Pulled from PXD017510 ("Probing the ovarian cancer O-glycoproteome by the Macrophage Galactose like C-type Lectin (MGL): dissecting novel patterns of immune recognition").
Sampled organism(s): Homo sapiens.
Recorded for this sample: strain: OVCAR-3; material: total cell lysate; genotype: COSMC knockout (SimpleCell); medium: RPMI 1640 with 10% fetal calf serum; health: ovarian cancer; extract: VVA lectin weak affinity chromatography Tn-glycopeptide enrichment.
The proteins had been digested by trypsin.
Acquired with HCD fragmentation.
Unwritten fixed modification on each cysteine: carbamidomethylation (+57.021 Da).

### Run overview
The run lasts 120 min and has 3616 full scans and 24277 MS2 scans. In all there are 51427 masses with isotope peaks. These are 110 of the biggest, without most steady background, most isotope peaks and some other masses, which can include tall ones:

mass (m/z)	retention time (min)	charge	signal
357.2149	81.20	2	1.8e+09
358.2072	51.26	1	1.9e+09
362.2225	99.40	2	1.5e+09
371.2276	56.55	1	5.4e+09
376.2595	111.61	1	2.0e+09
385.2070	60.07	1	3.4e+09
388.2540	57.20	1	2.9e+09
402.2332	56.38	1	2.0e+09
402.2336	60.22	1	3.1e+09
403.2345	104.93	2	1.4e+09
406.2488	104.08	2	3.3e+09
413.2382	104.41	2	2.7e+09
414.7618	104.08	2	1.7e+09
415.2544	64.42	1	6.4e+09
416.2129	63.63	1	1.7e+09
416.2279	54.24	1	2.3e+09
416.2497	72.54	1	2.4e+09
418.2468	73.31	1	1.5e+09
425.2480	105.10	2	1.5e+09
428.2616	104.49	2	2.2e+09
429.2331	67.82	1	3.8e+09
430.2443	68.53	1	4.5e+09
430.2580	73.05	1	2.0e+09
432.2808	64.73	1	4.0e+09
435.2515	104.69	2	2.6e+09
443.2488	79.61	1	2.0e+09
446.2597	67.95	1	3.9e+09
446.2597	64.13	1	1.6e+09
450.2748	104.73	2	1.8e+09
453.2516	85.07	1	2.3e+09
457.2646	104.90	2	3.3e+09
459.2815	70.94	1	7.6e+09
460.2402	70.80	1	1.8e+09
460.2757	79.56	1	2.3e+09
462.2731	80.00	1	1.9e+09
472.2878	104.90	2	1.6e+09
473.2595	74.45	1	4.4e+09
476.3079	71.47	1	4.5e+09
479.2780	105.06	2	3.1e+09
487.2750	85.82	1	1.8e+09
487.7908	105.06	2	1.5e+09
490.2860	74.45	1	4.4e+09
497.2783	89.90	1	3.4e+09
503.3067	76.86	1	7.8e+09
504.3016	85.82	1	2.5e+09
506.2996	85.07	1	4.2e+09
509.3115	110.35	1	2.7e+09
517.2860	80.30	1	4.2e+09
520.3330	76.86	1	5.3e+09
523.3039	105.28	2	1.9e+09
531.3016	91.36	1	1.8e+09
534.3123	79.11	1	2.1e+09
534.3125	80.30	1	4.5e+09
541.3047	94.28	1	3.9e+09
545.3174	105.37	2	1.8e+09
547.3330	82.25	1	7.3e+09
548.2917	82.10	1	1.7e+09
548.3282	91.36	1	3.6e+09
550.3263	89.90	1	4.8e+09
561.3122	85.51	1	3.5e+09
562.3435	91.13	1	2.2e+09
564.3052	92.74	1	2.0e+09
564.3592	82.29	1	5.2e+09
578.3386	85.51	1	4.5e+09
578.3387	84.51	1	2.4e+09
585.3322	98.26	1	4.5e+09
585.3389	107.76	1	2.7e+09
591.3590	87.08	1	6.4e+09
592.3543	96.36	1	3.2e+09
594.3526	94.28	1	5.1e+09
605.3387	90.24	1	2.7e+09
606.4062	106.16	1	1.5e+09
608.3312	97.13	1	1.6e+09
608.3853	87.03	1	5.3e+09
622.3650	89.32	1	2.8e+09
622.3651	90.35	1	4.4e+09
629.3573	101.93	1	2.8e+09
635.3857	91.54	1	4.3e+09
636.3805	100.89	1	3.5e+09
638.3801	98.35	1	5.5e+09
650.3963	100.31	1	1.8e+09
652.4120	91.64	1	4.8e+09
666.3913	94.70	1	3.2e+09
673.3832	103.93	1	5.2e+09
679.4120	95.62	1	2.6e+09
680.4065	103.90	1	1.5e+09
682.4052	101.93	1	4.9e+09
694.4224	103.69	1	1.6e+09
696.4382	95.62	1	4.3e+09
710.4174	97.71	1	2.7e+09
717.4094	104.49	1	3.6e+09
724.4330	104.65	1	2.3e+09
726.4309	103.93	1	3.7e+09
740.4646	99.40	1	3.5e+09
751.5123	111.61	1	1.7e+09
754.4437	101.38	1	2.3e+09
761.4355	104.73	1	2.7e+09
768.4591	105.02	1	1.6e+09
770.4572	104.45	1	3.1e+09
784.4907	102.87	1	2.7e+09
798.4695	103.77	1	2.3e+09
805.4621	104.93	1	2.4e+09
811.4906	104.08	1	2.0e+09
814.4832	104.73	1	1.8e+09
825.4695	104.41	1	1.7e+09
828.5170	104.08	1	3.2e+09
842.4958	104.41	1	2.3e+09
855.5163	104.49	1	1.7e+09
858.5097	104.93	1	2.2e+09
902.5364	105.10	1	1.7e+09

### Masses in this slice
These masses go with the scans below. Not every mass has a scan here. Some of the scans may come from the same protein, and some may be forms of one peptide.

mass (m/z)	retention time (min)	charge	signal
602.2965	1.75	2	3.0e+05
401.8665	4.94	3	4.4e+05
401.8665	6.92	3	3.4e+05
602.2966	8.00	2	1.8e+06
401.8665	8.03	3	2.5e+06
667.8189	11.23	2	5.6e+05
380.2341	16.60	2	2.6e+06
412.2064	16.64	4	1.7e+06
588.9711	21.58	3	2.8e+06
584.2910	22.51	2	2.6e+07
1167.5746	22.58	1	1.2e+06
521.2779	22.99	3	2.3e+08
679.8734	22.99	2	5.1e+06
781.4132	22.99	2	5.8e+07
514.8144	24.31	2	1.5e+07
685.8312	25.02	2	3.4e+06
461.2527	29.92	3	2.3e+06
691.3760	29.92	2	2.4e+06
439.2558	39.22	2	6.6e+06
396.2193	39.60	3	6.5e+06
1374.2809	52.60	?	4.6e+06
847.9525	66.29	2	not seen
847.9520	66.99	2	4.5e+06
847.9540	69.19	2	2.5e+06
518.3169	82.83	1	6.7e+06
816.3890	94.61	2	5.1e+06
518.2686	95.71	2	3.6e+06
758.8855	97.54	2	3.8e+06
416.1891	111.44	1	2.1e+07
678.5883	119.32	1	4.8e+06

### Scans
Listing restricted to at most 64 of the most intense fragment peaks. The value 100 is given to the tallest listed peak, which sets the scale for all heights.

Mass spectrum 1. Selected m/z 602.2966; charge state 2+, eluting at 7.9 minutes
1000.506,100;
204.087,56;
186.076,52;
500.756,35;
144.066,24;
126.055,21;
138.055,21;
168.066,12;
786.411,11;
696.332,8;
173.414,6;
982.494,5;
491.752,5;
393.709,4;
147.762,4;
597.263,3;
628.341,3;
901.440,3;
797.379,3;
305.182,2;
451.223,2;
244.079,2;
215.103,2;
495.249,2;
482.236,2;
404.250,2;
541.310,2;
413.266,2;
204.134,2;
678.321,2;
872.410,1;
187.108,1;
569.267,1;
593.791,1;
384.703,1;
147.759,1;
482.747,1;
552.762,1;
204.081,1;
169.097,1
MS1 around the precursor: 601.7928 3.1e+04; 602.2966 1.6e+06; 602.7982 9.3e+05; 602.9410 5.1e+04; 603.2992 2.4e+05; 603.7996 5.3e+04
Ions assigned: 204.134 (y2), 305.182 (y3), 404.250 (y4), 541.310 (y5), 628.341 (y6), 786.411 (y8), 393.709 (y8²⁺), 901.440 (y9), 451.223 (y9²⁺), 215.103 (b2), 597.263 (b6), 696.332 (b7), 797.379 (b8), 384.703 (y8-H2O²⁺), 678.321 (b7-H2O), 187.108 (a2), 569.267 (a6), 138.055 (oxonium HexNAc fragment), 144.066 (oxonium HexNAc fragment), 168.066 (oxonium HexNAc-2H2O), 186.076 (oxonium HexNAc-H2O), 204.087 (oxonium HexNAc), 500.756 (Y0²⁺), 1000.506 (Y0)
Top candidate: VDGTSHVTGK with O-linked sugar of composition HexNAc1 (+203.079 Da); the site is not settled (0.90)

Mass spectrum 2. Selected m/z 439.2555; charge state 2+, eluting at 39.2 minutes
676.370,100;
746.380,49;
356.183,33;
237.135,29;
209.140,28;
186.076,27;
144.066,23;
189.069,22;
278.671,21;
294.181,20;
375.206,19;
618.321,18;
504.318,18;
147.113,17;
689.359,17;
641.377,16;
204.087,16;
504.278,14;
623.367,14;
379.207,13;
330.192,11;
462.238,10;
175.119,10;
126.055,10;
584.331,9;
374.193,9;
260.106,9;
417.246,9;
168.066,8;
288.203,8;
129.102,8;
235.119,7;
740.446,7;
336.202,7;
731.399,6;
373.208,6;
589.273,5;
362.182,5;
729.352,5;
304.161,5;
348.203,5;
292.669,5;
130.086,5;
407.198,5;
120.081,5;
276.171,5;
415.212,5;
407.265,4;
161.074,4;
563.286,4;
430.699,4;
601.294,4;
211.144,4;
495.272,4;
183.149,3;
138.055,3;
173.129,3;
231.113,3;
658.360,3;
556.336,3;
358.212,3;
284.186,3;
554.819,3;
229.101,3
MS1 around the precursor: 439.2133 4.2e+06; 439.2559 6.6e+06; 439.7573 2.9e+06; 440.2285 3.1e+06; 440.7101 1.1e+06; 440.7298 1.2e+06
Ions assigned: 147.113 (y1), 294.181 (y2), 407.265 (y3), 504.318 (y4), 641.377 (y5), 740.446 (y6), 237.135 (b2), 374.193 (b3), 584.331 (b5), 292.669 (b5²⁺), 731.399 (b6), 129.102 (y1-H2O), 130.086 (y1-NH3), 276.171 (y2-H2O), 356.183 (b3-H2O), 209.140 (a2), 556.336 (a5), 348.203 (internal HPL), 358.212 (internal PLF), 495.272 (internal HPLF), 120.081 (imm F)
Top candidate: HVHPLFK (0.99)

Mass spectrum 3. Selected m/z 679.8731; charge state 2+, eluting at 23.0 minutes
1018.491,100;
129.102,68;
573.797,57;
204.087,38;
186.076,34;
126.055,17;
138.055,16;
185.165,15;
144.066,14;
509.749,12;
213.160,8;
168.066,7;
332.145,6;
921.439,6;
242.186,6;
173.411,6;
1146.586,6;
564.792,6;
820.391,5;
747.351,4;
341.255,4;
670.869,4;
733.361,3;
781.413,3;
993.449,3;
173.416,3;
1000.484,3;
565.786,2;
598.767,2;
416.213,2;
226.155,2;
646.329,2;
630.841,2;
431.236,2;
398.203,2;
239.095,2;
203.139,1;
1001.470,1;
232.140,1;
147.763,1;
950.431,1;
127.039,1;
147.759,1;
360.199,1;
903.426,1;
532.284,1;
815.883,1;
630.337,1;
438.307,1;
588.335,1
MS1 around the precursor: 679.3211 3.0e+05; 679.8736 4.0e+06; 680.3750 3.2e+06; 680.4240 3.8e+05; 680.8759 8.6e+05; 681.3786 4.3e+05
Ions assigned: 232.140 (y2), 360.199 (y3), 431.236 (y4), 532.284 (y5), 646.329 (y6), 733.361 (y7), 820.391 (y8), 921.439 (y9), 1018.491 (y10), 509.749 (y10²⁺), 1146.586 (y11), 573.797 (y11²⁺), 630.337 (y12²⁺), 213.160 (b2), 341.255 (b3), 438.307 (b4), 903.426 (y9-H2O), 1000.484 (y10-H2O), 1001.470 (y10-NH3), 564.792 (y11-H2O²⁺), 185.165 (a2), 670.869 (parent-H2O²⁺), 226.155 (internal KP), 242.186 (internal IK)
Top candidate: VIKPTSSNTAQGR (0.99)

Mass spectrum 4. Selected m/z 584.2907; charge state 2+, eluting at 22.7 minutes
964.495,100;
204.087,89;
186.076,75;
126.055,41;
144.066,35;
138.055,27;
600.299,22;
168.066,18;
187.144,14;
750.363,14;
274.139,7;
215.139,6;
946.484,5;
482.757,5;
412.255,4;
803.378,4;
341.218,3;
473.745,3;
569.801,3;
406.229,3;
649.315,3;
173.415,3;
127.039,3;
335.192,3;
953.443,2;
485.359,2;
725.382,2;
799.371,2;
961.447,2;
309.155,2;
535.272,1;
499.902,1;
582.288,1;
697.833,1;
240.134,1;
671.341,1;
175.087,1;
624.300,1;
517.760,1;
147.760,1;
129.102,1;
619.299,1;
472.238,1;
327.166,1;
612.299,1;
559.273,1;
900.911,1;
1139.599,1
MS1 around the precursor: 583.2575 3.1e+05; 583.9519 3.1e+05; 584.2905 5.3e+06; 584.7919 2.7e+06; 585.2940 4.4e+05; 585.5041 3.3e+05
Ions assigned: 335.192 (y3), 406.229 (y4), 535.272 (y5), 649.315 (y6), 750.363 (y7), 215.139 (b2), 559.273 (b5), 129.102 (y1-H2O), 612.299 (b6-H2O), 187.144 (a2), 138.055 (oxonium HexNAc fragment), 144.066 (oxonium HexNAc fragment), 168.066 (oxonium HexNAc-2H2O), 186.076 (oxonium HexNAc-H2O), 204.087 (oxonium HexNAc), 964.495 (Y0)
Top candidate: TLTNEASTK with O-linked sugar of composition HexNAc1 (+203.079 Da); the site is not settled (0.90)

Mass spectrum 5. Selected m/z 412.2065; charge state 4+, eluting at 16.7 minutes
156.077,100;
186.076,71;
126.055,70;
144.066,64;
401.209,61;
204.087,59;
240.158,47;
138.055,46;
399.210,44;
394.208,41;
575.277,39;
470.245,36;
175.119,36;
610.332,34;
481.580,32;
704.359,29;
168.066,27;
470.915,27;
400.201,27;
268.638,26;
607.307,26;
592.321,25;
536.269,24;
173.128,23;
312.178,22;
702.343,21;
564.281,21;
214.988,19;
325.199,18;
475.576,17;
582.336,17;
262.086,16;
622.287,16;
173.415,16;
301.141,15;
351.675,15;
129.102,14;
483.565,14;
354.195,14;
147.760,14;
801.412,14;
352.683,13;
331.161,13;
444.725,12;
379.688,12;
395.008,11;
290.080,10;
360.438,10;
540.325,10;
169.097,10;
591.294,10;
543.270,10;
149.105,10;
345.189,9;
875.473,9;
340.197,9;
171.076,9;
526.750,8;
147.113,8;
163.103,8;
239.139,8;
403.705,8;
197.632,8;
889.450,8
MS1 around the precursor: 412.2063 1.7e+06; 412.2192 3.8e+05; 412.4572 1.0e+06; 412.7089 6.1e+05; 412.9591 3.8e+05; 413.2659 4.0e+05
Ions assigned: no ion series assigned
Top candidate: not identified

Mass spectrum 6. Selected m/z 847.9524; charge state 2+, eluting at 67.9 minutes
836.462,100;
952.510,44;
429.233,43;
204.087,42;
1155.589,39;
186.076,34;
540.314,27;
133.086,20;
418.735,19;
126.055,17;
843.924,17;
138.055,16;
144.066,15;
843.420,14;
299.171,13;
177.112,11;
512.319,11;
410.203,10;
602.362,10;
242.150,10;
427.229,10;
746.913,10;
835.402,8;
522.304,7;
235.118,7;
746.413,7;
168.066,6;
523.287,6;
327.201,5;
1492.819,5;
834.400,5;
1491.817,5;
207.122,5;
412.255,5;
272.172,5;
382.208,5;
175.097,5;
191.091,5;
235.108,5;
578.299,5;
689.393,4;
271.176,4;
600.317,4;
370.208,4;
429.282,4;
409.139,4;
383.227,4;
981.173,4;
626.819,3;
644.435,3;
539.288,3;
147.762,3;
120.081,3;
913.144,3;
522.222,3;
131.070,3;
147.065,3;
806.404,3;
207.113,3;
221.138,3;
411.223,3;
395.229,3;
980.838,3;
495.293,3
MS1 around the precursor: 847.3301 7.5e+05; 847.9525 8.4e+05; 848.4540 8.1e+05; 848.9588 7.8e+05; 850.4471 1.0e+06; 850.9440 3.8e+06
Ions assigned: no ion series assigned
Top candidate: no peptide assigned

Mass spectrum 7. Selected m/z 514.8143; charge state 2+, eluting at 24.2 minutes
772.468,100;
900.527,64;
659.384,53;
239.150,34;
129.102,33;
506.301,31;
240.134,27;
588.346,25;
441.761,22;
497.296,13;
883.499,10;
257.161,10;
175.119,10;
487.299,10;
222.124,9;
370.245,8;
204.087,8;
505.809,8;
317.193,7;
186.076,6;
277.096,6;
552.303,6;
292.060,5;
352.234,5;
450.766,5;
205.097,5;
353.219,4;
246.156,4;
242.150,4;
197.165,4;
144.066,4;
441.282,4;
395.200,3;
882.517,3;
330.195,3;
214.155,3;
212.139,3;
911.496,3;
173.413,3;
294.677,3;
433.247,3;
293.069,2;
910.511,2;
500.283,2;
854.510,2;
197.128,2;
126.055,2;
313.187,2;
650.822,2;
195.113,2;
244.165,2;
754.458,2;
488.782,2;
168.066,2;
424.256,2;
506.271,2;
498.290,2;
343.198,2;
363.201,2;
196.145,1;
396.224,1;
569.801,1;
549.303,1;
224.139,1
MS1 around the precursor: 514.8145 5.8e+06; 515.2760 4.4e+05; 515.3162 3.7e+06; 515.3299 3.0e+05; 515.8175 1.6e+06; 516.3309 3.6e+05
Ions assigned: 659.384 (y5), 330.195 (y5²⁺), 772.468 (y6), 257.161 (b2), 370.245 (b3), 882.517 (b7), 441.761 (b7²⁺), 129.102 (y1-H2O), 754.458 (y6-H2O), 239.150 (b2-H2O), 240.134 (b2-NH3), 352.234 (b3-H2O), 353.219 (b3-NH3), 433.247 (b7-NH3²⁺), 505.809 (parent-H2O²⁺), 506.301 (parent-NH3²⁺), 214.155 (internal QL-CO), 242.150 (internal QL)
Top candidate: QKIRDQLK (0.60); or QKIDRQLK (0.05); or anything else (0.35)

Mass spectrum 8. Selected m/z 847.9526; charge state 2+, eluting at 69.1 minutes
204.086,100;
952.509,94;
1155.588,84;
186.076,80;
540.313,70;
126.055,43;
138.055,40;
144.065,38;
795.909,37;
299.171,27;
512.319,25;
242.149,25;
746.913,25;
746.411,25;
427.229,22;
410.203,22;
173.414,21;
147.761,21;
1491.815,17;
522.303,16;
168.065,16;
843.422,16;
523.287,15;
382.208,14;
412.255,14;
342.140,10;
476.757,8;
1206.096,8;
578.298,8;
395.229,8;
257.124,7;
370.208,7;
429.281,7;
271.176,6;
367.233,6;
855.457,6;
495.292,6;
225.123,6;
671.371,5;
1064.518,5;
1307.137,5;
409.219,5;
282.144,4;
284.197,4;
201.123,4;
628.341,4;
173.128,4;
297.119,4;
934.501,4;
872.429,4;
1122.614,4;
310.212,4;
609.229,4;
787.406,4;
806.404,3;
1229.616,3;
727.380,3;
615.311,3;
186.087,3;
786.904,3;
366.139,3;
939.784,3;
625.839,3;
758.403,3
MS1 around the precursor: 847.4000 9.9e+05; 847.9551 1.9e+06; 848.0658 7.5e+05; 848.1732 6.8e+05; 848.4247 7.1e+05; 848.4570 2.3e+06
Ions assigned: no ion series assigned
Top candidate: unidentified

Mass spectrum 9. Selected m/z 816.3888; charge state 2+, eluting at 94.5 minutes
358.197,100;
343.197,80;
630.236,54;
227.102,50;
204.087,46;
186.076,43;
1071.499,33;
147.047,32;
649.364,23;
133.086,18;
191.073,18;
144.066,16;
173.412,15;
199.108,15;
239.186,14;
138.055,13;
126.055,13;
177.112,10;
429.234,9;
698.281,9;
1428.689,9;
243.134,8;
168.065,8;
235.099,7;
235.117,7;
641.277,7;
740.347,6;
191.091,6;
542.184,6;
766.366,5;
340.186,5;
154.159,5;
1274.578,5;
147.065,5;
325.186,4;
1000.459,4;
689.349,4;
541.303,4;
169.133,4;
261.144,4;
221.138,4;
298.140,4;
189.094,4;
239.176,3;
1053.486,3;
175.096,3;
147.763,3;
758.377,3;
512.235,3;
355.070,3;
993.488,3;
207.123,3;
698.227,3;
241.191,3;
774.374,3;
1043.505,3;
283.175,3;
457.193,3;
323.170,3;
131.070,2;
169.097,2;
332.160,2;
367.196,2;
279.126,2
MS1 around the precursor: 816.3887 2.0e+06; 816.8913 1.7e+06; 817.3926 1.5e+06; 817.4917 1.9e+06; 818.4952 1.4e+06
Ions assigned: no ion series assigned
Top candidate: no peptide assigned

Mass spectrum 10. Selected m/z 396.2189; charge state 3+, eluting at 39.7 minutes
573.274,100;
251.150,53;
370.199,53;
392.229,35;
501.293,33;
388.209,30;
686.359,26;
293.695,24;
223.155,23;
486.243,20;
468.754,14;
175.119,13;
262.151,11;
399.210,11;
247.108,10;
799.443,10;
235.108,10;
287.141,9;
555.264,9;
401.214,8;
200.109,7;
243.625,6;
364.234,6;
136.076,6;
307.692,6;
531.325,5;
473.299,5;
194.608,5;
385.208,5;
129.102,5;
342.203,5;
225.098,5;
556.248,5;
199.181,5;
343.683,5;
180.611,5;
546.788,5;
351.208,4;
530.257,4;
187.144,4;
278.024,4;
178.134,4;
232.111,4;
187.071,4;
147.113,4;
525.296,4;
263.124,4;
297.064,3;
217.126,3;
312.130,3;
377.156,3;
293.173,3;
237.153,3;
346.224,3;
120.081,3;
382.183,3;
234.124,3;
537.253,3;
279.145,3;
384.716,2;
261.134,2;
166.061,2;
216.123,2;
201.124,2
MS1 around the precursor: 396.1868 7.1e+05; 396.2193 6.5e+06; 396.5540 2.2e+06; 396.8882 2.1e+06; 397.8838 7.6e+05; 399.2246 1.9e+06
Ions assigned: 175.119 (y1), 262.151 (y2), 399.210 (y3), 200.109 (y3²⁺), 486.243 (y4), 243.625 (y4²⁺), 573.274 (y5), 287.141 (y5²⁺), 686.359 (y6), 343.683 (y6²⁺), 799.443 (y7), 468.754 (y8²⁺), 525.296 (y9²⁺), 251.150 (b2), 388.209 (b3), 194.608 (b3²⁺), 501.293 (b4), 307.692 (b5²⁺), 351.208 (b6²⁺), 382.183 (y3-NH3), 555.264 (y5-H2O), 556.248 (y5-NH3), 370.199 (b3-H2O), 342.203 (b6-H2O²⁺), 223.155 (a2), 473.299 (a4), 201.124 (internal IS), 225.098 (internal SH), 312.130 (internal SSH), 364.234 (internal LHL)
Top candidate: HLHLISSHSR (0.99)

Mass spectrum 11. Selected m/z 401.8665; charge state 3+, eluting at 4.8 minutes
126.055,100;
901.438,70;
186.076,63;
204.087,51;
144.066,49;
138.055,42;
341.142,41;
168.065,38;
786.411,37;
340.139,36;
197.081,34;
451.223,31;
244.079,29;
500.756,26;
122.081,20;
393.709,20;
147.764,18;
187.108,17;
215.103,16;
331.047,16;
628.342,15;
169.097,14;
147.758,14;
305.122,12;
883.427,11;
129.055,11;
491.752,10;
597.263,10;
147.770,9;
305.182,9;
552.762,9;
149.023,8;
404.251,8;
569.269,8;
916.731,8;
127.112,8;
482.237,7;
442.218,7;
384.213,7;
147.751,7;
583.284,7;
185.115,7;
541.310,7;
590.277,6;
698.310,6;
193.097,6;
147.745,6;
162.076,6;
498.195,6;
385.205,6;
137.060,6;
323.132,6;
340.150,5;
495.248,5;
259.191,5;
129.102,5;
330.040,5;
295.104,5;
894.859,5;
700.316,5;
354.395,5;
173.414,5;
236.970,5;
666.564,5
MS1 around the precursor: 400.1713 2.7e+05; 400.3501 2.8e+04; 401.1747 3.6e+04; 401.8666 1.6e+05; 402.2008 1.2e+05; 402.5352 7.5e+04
Ions assigned: 305.182 (y3), 404.251 (y4), 541.310 (y5), 628.342 (y6), 786.411 (y8), 393.709 (y8²⁺), 901.438 (y9), 451.223 (y9²⁺), 215.103 (b2), 597.263 (b6), 129.102 (y1-H2O), 883.427 (y9-H2O), 442.218 (y9-H2O²⁺), 187.108 (a2), 569.269 (a6), 138.055 (oxonium HexNAc fragment), 144.066 (oxonium HexNAc fragment), 168.065 (oxonium HexNAc-2H2O), 186.076 (oxonium HexNAc-H2O), 204.087 (oxonium HexNAc), 500.756 (Y0²⁺)
Top candidate: VDGTSHVTGK and O-linked sugar of composition HexNAc1 (+203.079 Da), position not fixed by the fragments (0.90)

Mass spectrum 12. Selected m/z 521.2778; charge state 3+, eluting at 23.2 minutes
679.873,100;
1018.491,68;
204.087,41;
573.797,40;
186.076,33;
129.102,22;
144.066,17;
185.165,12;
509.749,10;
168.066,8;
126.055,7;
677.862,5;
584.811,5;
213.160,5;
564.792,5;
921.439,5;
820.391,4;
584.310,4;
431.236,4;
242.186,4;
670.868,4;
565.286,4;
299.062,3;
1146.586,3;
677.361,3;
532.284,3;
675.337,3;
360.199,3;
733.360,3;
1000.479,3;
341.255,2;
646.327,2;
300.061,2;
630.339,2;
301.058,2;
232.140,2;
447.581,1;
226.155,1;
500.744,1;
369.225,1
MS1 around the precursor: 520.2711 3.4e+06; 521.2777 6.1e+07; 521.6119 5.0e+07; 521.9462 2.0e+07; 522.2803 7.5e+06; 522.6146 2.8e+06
Ions assigned: no ion series assigned
Top candidate: no peptide assigned

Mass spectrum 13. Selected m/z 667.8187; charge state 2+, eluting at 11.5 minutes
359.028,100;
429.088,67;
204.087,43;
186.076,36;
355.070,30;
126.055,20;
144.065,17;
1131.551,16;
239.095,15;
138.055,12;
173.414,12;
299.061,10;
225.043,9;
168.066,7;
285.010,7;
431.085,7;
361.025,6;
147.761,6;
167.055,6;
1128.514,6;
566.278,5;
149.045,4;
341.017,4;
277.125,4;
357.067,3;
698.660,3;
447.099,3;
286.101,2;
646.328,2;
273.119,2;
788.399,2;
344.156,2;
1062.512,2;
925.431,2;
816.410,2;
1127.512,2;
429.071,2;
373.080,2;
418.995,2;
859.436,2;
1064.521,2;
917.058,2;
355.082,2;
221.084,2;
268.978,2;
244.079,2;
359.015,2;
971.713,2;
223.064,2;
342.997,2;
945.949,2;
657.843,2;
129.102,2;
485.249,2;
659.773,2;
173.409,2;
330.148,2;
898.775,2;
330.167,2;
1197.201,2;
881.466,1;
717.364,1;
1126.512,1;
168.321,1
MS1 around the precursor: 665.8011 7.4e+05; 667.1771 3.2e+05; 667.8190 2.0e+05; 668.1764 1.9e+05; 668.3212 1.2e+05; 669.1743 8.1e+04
Ions assigned: no ion series assigned
Top candidate: not identified

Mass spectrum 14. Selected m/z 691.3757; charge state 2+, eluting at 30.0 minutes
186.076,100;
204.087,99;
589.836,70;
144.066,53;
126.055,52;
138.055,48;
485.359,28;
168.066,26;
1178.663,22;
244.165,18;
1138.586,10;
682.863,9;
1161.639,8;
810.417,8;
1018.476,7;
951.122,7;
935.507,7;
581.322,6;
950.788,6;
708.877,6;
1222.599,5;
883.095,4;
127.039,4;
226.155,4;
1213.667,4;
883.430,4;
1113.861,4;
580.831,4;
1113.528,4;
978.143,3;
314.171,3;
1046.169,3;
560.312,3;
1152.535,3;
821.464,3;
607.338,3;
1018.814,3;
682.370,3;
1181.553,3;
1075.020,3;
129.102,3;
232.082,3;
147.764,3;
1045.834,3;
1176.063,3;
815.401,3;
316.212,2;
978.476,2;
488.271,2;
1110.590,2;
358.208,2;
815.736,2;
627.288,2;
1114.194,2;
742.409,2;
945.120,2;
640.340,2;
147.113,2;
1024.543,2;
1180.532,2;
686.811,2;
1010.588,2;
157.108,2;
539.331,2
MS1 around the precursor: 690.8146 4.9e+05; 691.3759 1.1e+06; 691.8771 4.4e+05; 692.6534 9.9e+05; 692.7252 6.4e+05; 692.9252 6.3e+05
Ions assigned: 147.113 (y1), 244.165 (y2), 358.208 (y3), 640.340 (y6), 539.331 (b5), 821.464 (b8), 935.507 (b9), 129.102 (y1-H2O), 226.155 (y2-H2O), 138.055 (oxonium HexNAc fragment), 144.066 (oxonium HexNAc fragment), 168.066 (oxonium HexNAc-2H2O), 186.076 (oxonium HexNAc-H2O), 204.087 (oxonium HexNAc), 589.836 (Y0²⁺), 1178.663 (Y0)
Top candidate: RPAIT[Glycan:O-HexNAc1]PANNPK (0.90)

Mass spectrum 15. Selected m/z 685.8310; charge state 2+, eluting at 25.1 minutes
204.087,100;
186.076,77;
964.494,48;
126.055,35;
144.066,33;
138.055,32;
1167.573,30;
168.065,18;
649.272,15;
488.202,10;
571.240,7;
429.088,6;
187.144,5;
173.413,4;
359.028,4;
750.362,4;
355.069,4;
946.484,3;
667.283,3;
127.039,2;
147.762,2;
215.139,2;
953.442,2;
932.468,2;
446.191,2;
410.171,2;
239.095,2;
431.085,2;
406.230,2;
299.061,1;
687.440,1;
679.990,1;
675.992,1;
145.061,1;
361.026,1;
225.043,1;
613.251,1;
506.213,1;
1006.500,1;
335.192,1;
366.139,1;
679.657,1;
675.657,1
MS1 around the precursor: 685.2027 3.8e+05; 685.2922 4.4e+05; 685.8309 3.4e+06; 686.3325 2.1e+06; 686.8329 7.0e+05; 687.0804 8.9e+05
Ions assigned: 335.192 (y3), 406.230 (y4), 953.442 (y7)
Top candidate: T[HexNAc]LT[HexNAc]NEASTK (0.15); or TLT[HexNAc]N[HexNAc]EASTK (0.10); or anything else (0.75)

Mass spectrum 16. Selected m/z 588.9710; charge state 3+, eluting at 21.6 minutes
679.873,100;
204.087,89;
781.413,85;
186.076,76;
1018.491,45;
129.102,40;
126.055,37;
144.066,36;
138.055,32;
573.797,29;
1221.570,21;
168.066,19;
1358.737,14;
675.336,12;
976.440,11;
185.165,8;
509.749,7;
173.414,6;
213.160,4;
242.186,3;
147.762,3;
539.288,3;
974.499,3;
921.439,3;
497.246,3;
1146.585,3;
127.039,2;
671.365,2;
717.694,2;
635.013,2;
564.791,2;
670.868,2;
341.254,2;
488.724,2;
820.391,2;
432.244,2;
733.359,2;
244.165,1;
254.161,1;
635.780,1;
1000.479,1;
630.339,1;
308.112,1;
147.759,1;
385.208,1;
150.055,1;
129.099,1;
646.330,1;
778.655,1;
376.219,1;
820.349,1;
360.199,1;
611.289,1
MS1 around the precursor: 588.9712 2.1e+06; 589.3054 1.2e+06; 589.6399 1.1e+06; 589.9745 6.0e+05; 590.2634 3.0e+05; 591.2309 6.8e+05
Ions assigned: 360.199 (y3), 646.330 (y6), 733.359 (y7), 820.391 (y8), 921.439 (y9), 1018.491 (y10), 509.749 (y10²⁺), 1146.585 (y11), 573.797 (y11²⁺), 630.339 (y12²⁺), 213.160 (b2), 341.254 (b3), 1000.479 (y10-H2O), 564.791 (y11-H2O²⁺), 185.165 (a2), 138.055 (oxonium HexNAc fragment), 144.066 (oxonium HexNAc fragment), 168.066 (oxonium HexNAc-2H2O), 186.076 (oxonium HexNAc-H2O), 204.087 (oxonium HexNAc), 679.873 (Y0²⁺), 781.413 (Y1²⁺), 1358.737 (Y0), 242.186 (internal IK)
Top candidate: VIKPTSSNTAQGR and O-linked sugar of composition HexNAc2 (+406.159 Da), position not fixed by the fragments (0.90)

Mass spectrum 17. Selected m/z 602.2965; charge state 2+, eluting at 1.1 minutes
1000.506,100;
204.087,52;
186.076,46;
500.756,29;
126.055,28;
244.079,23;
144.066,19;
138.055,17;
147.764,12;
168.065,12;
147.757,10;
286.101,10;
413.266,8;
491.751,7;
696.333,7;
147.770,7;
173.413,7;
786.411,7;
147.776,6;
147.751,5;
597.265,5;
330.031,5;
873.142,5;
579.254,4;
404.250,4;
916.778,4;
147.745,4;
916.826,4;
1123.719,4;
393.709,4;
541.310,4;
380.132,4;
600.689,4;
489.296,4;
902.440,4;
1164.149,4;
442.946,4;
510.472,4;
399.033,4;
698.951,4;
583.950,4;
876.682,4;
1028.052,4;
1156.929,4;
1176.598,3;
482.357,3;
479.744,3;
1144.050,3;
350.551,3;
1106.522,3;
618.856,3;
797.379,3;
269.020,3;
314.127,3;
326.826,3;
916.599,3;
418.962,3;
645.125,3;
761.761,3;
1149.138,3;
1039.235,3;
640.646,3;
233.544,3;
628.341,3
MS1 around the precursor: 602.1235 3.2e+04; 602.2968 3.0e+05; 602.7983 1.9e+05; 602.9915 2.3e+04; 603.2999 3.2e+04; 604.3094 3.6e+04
Ions assigned: 404.250 (y4), 541.310 (y5), 628.341 (y6), 786.411 (y8), 393.709 (y8²⁺), 597.265 (b6), 696.333 (b7), 797.379 (b8), 579.254 (b6-H2O), 138.055 (oxonium HexNAc fragment), 144.066 (oxonium HexNAc fragment), 168.065 (oxonium HexNAc-2H2O), 186.076 (oxonium HexNAc-H2O), 204.087 (oxonium HexNAc), 500.756 (Y0²⁺), 1000.506 (Y0)
Top candidate: VDGTSHVTGK + O-linked sugar of composition HexNAc1 (+203.079 Da) (site open) (0.90)

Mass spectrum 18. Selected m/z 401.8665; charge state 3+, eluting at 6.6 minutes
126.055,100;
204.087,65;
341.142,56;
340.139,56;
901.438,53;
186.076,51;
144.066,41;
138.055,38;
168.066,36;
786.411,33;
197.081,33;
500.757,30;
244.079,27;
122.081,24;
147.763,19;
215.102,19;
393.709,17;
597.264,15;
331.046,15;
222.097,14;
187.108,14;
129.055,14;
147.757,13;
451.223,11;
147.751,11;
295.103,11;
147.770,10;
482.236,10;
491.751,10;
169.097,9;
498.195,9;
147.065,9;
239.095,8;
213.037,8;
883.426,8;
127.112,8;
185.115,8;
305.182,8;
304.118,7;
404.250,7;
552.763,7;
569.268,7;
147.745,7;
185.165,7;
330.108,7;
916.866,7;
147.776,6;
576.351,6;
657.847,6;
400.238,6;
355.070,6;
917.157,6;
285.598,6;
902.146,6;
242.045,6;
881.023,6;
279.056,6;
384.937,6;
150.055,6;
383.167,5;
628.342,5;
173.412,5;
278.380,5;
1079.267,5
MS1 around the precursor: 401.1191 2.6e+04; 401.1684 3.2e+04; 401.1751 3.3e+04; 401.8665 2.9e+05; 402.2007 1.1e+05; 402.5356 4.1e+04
Ions assigned: 305.182 (y3), 404.250 (y4), 628.342 (y6), 786.411 (y8), 393.709 (y8²⁺), 901.438 (y9), 451.223 (y9²⁺), 215.102 (b2), 597.264 (b6), 883.426 (y9-H2O), 187.108 (a2), 569.268 (a6), 138.055 (oxonium HexNAc fragment), 144.066 (oxonium HexNAc fragment), 168.066 (oxonium HexNAc-2H2O), 186.076 (oxonium HexNAc-H2O), 204.087 (oxonium HexNAc), 500.757 (Y0²⁺), 383.167 (internal GTSH)
Top candidate: VDGTSHVTGK with O-linked sugar of composition HexNAc1 (+203.079 Da); the site is not settled (0.90)

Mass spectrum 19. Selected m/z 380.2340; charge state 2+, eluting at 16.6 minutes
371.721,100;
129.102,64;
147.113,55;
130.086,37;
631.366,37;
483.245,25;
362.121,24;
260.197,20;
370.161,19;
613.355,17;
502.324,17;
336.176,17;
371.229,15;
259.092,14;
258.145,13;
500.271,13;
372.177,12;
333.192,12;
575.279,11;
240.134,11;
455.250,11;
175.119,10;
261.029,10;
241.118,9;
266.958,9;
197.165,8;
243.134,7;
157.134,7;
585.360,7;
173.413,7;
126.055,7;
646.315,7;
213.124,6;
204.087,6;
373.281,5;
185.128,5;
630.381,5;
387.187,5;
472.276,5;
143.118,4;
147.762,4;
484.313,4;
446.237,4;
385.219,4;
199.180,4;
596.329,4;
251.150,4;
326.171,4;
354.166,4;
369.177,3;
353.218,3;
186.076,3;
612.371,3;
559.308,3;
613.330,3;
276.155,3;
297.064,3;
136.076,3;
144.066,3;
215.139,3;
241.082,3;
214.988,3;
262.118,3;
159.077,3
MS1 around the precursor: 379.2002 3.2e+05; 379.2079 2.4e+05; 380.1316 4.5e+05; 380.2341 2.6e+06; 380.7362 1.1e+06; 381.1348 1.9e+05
Ions assigned: 147.113 (y1), 260.197 (y2), 373.281 (y3), 502.324 (y4), 258.145 (b3), 387.187 (b4), 500.271 (b5), 613.355 (b6), 129.102 (y1-H2O), 130.086 (y1-NH3), 484.313 (y4-H2O), 240.134 (b3-H2O), 369.177 (b4-H2O), 472.276 (a5), 585.360 (a6), 371.229 (parent-H2O²⁺), 371.721 (parent-NH3²⁺), 215.139 (internal IE-CO), 243.134 (internal IE)
Top candidate: GSIEILK (0.60); or anything else (0.40)

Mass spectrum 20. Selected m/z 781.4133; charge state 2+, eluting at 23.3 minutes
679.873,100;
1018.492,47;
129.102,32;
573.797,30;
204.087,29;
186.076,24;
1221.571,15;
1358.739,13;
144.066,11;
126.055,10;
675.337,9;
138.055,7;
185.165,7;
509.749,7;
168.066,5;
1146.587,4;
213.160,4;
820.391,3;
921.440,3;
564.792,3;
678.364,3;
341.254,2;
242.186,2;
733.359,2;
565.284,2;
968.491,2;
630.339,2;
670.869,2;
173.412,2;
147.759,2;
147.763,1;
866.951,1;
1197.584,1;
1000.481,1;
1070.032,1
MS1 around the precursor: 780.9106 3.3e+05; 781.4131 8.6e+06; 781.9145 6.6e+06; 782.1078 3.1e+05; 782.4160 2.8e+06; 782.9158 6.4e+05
Ions assigned: 733.359 (y7), 820.391 (y8), 921.440 (y9), 1018.492 (y10), 509.749 (y10²⁺), 1146.587 (y11), 573.797 (y11²⁺), 630.339 (y12²⁺), 213.160 (b2), 341.254 (b3), 1000.481 (y10-H2O), 564.792 (y11-H2O²⁺), 565.284 (y11-NH3²⁺), 185.165 (a2), 138.055 (oxonium HexNAc fragment), 144.066 (oxonium HexNAc fragment), 168.066 (oxonium HexNAc-2H2O), 186.076 (oxonium HexNAc-H2O), 204.087 (oxonium HexNAc), 679.873 (Y0²⁺), 1358.739 (Y0), 242.186 (internal IK)
Top candidate: VIKPTSSNTAQGR with O-linked sugar of composition HexNAc1 (+203.079 Da); the site is not settled (0.90)

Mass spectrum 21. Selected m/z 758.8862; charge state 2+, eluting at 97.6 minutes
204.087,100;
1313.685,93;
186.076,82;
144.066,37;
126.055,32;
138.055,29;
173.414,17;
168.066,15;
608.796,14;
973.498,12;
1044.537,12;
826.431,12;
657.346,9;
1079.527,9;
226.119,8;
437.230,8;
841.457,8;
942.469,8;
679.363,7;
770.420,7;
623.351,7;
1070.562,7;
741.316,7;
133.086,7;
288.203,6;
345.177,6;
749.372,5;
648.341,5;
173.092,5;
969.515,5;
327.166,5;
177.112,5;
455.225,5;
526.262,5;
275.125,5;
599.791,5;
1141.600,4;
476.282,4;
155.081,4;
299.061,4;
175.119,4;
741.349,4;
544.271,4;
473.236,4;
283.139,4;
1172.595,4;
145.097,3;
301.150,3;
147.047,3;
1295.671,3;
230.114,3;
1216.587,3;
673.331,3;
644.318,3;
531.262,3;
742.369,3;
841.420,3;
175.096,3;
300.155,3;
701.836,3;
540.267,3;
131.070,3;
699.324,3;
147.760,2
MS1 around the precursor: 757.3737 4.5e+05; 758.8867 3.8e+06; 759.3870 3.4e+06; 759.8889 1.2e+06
Ions assigned: 175.119 (y1), 476.282 (y4), 623.351 (y5), 770.420 (y6), 841.457 (y7), 969.515 (y8), 1070.562 (y9), 1141.600 (y10), 173.092 (b2), 345.177 (b4), 473.236 (b5), 544.271 (b6), 155.081 (b2-H2O), 226.119 (b3-H2O), 327.166 (b4-H2O), 455.225 (b5-H2O), 526.262 (b6-H2O), 673.331 (b7-H2O), 145.097 (a2), 138.055 (oxonium HexNAc fragment), 144.066 (oxonium HexNAc fragment), 168.066 (oxonium HexNAc-2H2O), 186.076 (oxonium HexNAc-H2O), 204.087 (oxonium HexNAc), 657.346 (Y0²⁺), 1313.685 (Y0), 230.114 (internal TQ), 283.139 (internal ATQ-H2O), 301.150 (internal ATQ)
Top candidate: ATATQAFFSITR plus O-linked sugar of composition HexNAc1 (+203.079 Da), site not determined (0.90)

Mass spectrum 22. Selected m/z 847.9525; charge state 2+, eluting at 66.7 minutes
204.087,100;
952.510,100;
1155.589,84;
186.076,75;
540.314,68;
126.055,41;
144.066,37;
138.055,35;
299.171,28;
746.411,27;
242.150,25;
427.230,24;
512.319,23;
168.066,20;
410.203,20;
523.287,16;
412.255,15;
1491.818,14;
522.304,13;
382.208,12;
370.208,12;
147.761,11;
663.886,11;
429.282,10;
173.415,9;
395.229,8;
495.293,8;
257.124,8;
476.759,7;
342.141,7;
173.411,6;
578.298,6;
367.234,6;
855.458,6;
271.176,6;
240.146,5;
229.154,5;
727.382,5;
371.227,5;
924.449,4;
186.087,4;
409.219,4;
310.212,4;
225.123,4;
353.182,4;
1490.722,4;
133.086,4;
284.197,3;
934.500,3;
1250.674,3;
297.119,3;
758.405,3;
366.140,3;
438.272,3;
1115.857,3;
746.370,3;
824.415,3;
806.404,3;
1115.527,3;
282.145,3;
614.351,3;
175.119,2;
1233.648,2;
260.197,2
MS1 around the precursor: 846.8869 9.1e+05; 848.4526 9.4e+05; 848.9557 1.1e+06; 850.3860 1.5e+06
Ions assigned: no ion series assigned
Top candidate: no peptide assigned

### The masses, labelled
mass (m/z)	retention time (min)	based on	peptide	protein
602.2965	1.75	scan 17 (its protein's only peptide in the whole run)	VDGTSHVTGK with O-linked sugar of composition HexNAc1 (+203.079 Da); the site is not settled	F2RL1 (rests on one peptide)
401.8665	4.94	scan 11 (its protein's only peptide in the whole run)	VDGTSHVTGK plus O-linked sugar of composition HexNAc1 (+203.079 Da), site not determined	F2RL1 (rests on one peptide)
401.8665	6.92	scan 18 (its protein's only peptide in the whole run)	VDGTSHVTGK + O-linked sugar of composition HexNAc1 (+203.079 Da) (site open)	F2RL1 (rests on one peptide)
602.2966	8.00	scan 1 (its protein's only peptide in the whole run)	VDGTSHVTGK and O-linked sugar of composition HexNAc1 (+203.079 Da), position not fixed by the fragments	F2RL1 (rests on one peptide)
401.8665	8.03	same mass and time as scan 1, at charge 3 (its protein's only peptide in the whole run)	VDGTSHVTGK with O-linked sugar of composition HexNAc1 (+203.079 Da); the site is not settled	F2RL1 (rests on one peptide)
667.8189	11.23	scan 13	unknown	-
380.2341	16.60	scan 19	GSIEILK (uncertain)	-
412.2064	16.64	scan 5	unknown	-
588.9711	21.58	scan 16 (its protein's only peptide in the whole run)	VIKPTSSNTAQGR with O-linked sugar of composition HexNAc2 (+406.159 Da); the site is not settled	SPOCK1 (rests on one peptide)
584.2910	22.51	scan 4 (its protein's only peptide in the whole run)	TLTNEASTK, carrying O-linked sugar of composition HexNAc1 (+203.079 Da) at an undetermined site	B4GALT4 (rests on one peptide)
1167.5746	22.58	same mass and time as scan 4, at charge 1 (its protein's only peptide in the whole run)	TLTNEASTK plus O-linked sugar of composition HexNAc1 (+203.079 Da), site not determined	B4GALT4 (rests on one peptide)
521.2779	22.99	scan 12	unknown	-
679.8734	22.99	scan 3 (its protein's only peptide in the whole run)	VIKPTSSNTAQGR	SPOCK1 (rests on one peptide)
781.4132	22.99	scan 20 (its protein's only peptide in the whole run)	VIKPTSSNTAQGR and O-linked sugar of composition HexNAc1 (+203.079 Da), position not fixed by the fragments	SPOCK1 (rests on one peptide)
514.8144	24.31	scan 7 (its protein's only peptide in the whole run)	QKIRDQLK (uncertain)	SEPTIN1, if the peptide is right (rests on one peptide)
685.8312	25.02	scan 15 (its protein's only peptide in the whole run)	T[HexNAc]LT[HexNAc]NEASTK (only a guess)	B4GALT4, if the peptide is right (rests on one peptide)
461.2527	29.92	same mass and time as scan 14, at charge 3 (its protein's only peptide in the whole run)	RPAIT[Glycan:O-HexNAc1]PANNPK	NLGN4X (or a close relative) (rests on one peptide)
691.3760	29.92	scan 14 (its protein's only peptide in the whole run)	RPAIT[Glycan:O-HexNAc1]PANNPK	NLGN4X (or a close relative) (rests on one peptide)
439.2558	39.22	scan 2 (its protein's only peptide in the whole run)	HVHPLFK	ERCC3 (rests on one peptide)
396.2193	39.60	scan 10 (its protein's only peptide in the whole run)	HLHLISSHSR	TBCD (rests on one peptide)
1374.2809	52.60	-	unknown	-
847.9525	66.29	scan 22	unknown	-
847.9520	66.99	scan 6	unknown	-
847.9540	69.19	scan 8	unknown	-
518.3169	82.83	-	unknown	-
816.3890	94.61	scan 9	unknown	-
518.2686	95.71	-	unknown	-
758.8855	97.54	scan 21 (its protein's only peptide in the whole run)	ATATQAFFSITR plus O-linked sugar of composition HexNAc1 (+203.079 Da), site not determined	ENTPD6 (rests on one peptide)
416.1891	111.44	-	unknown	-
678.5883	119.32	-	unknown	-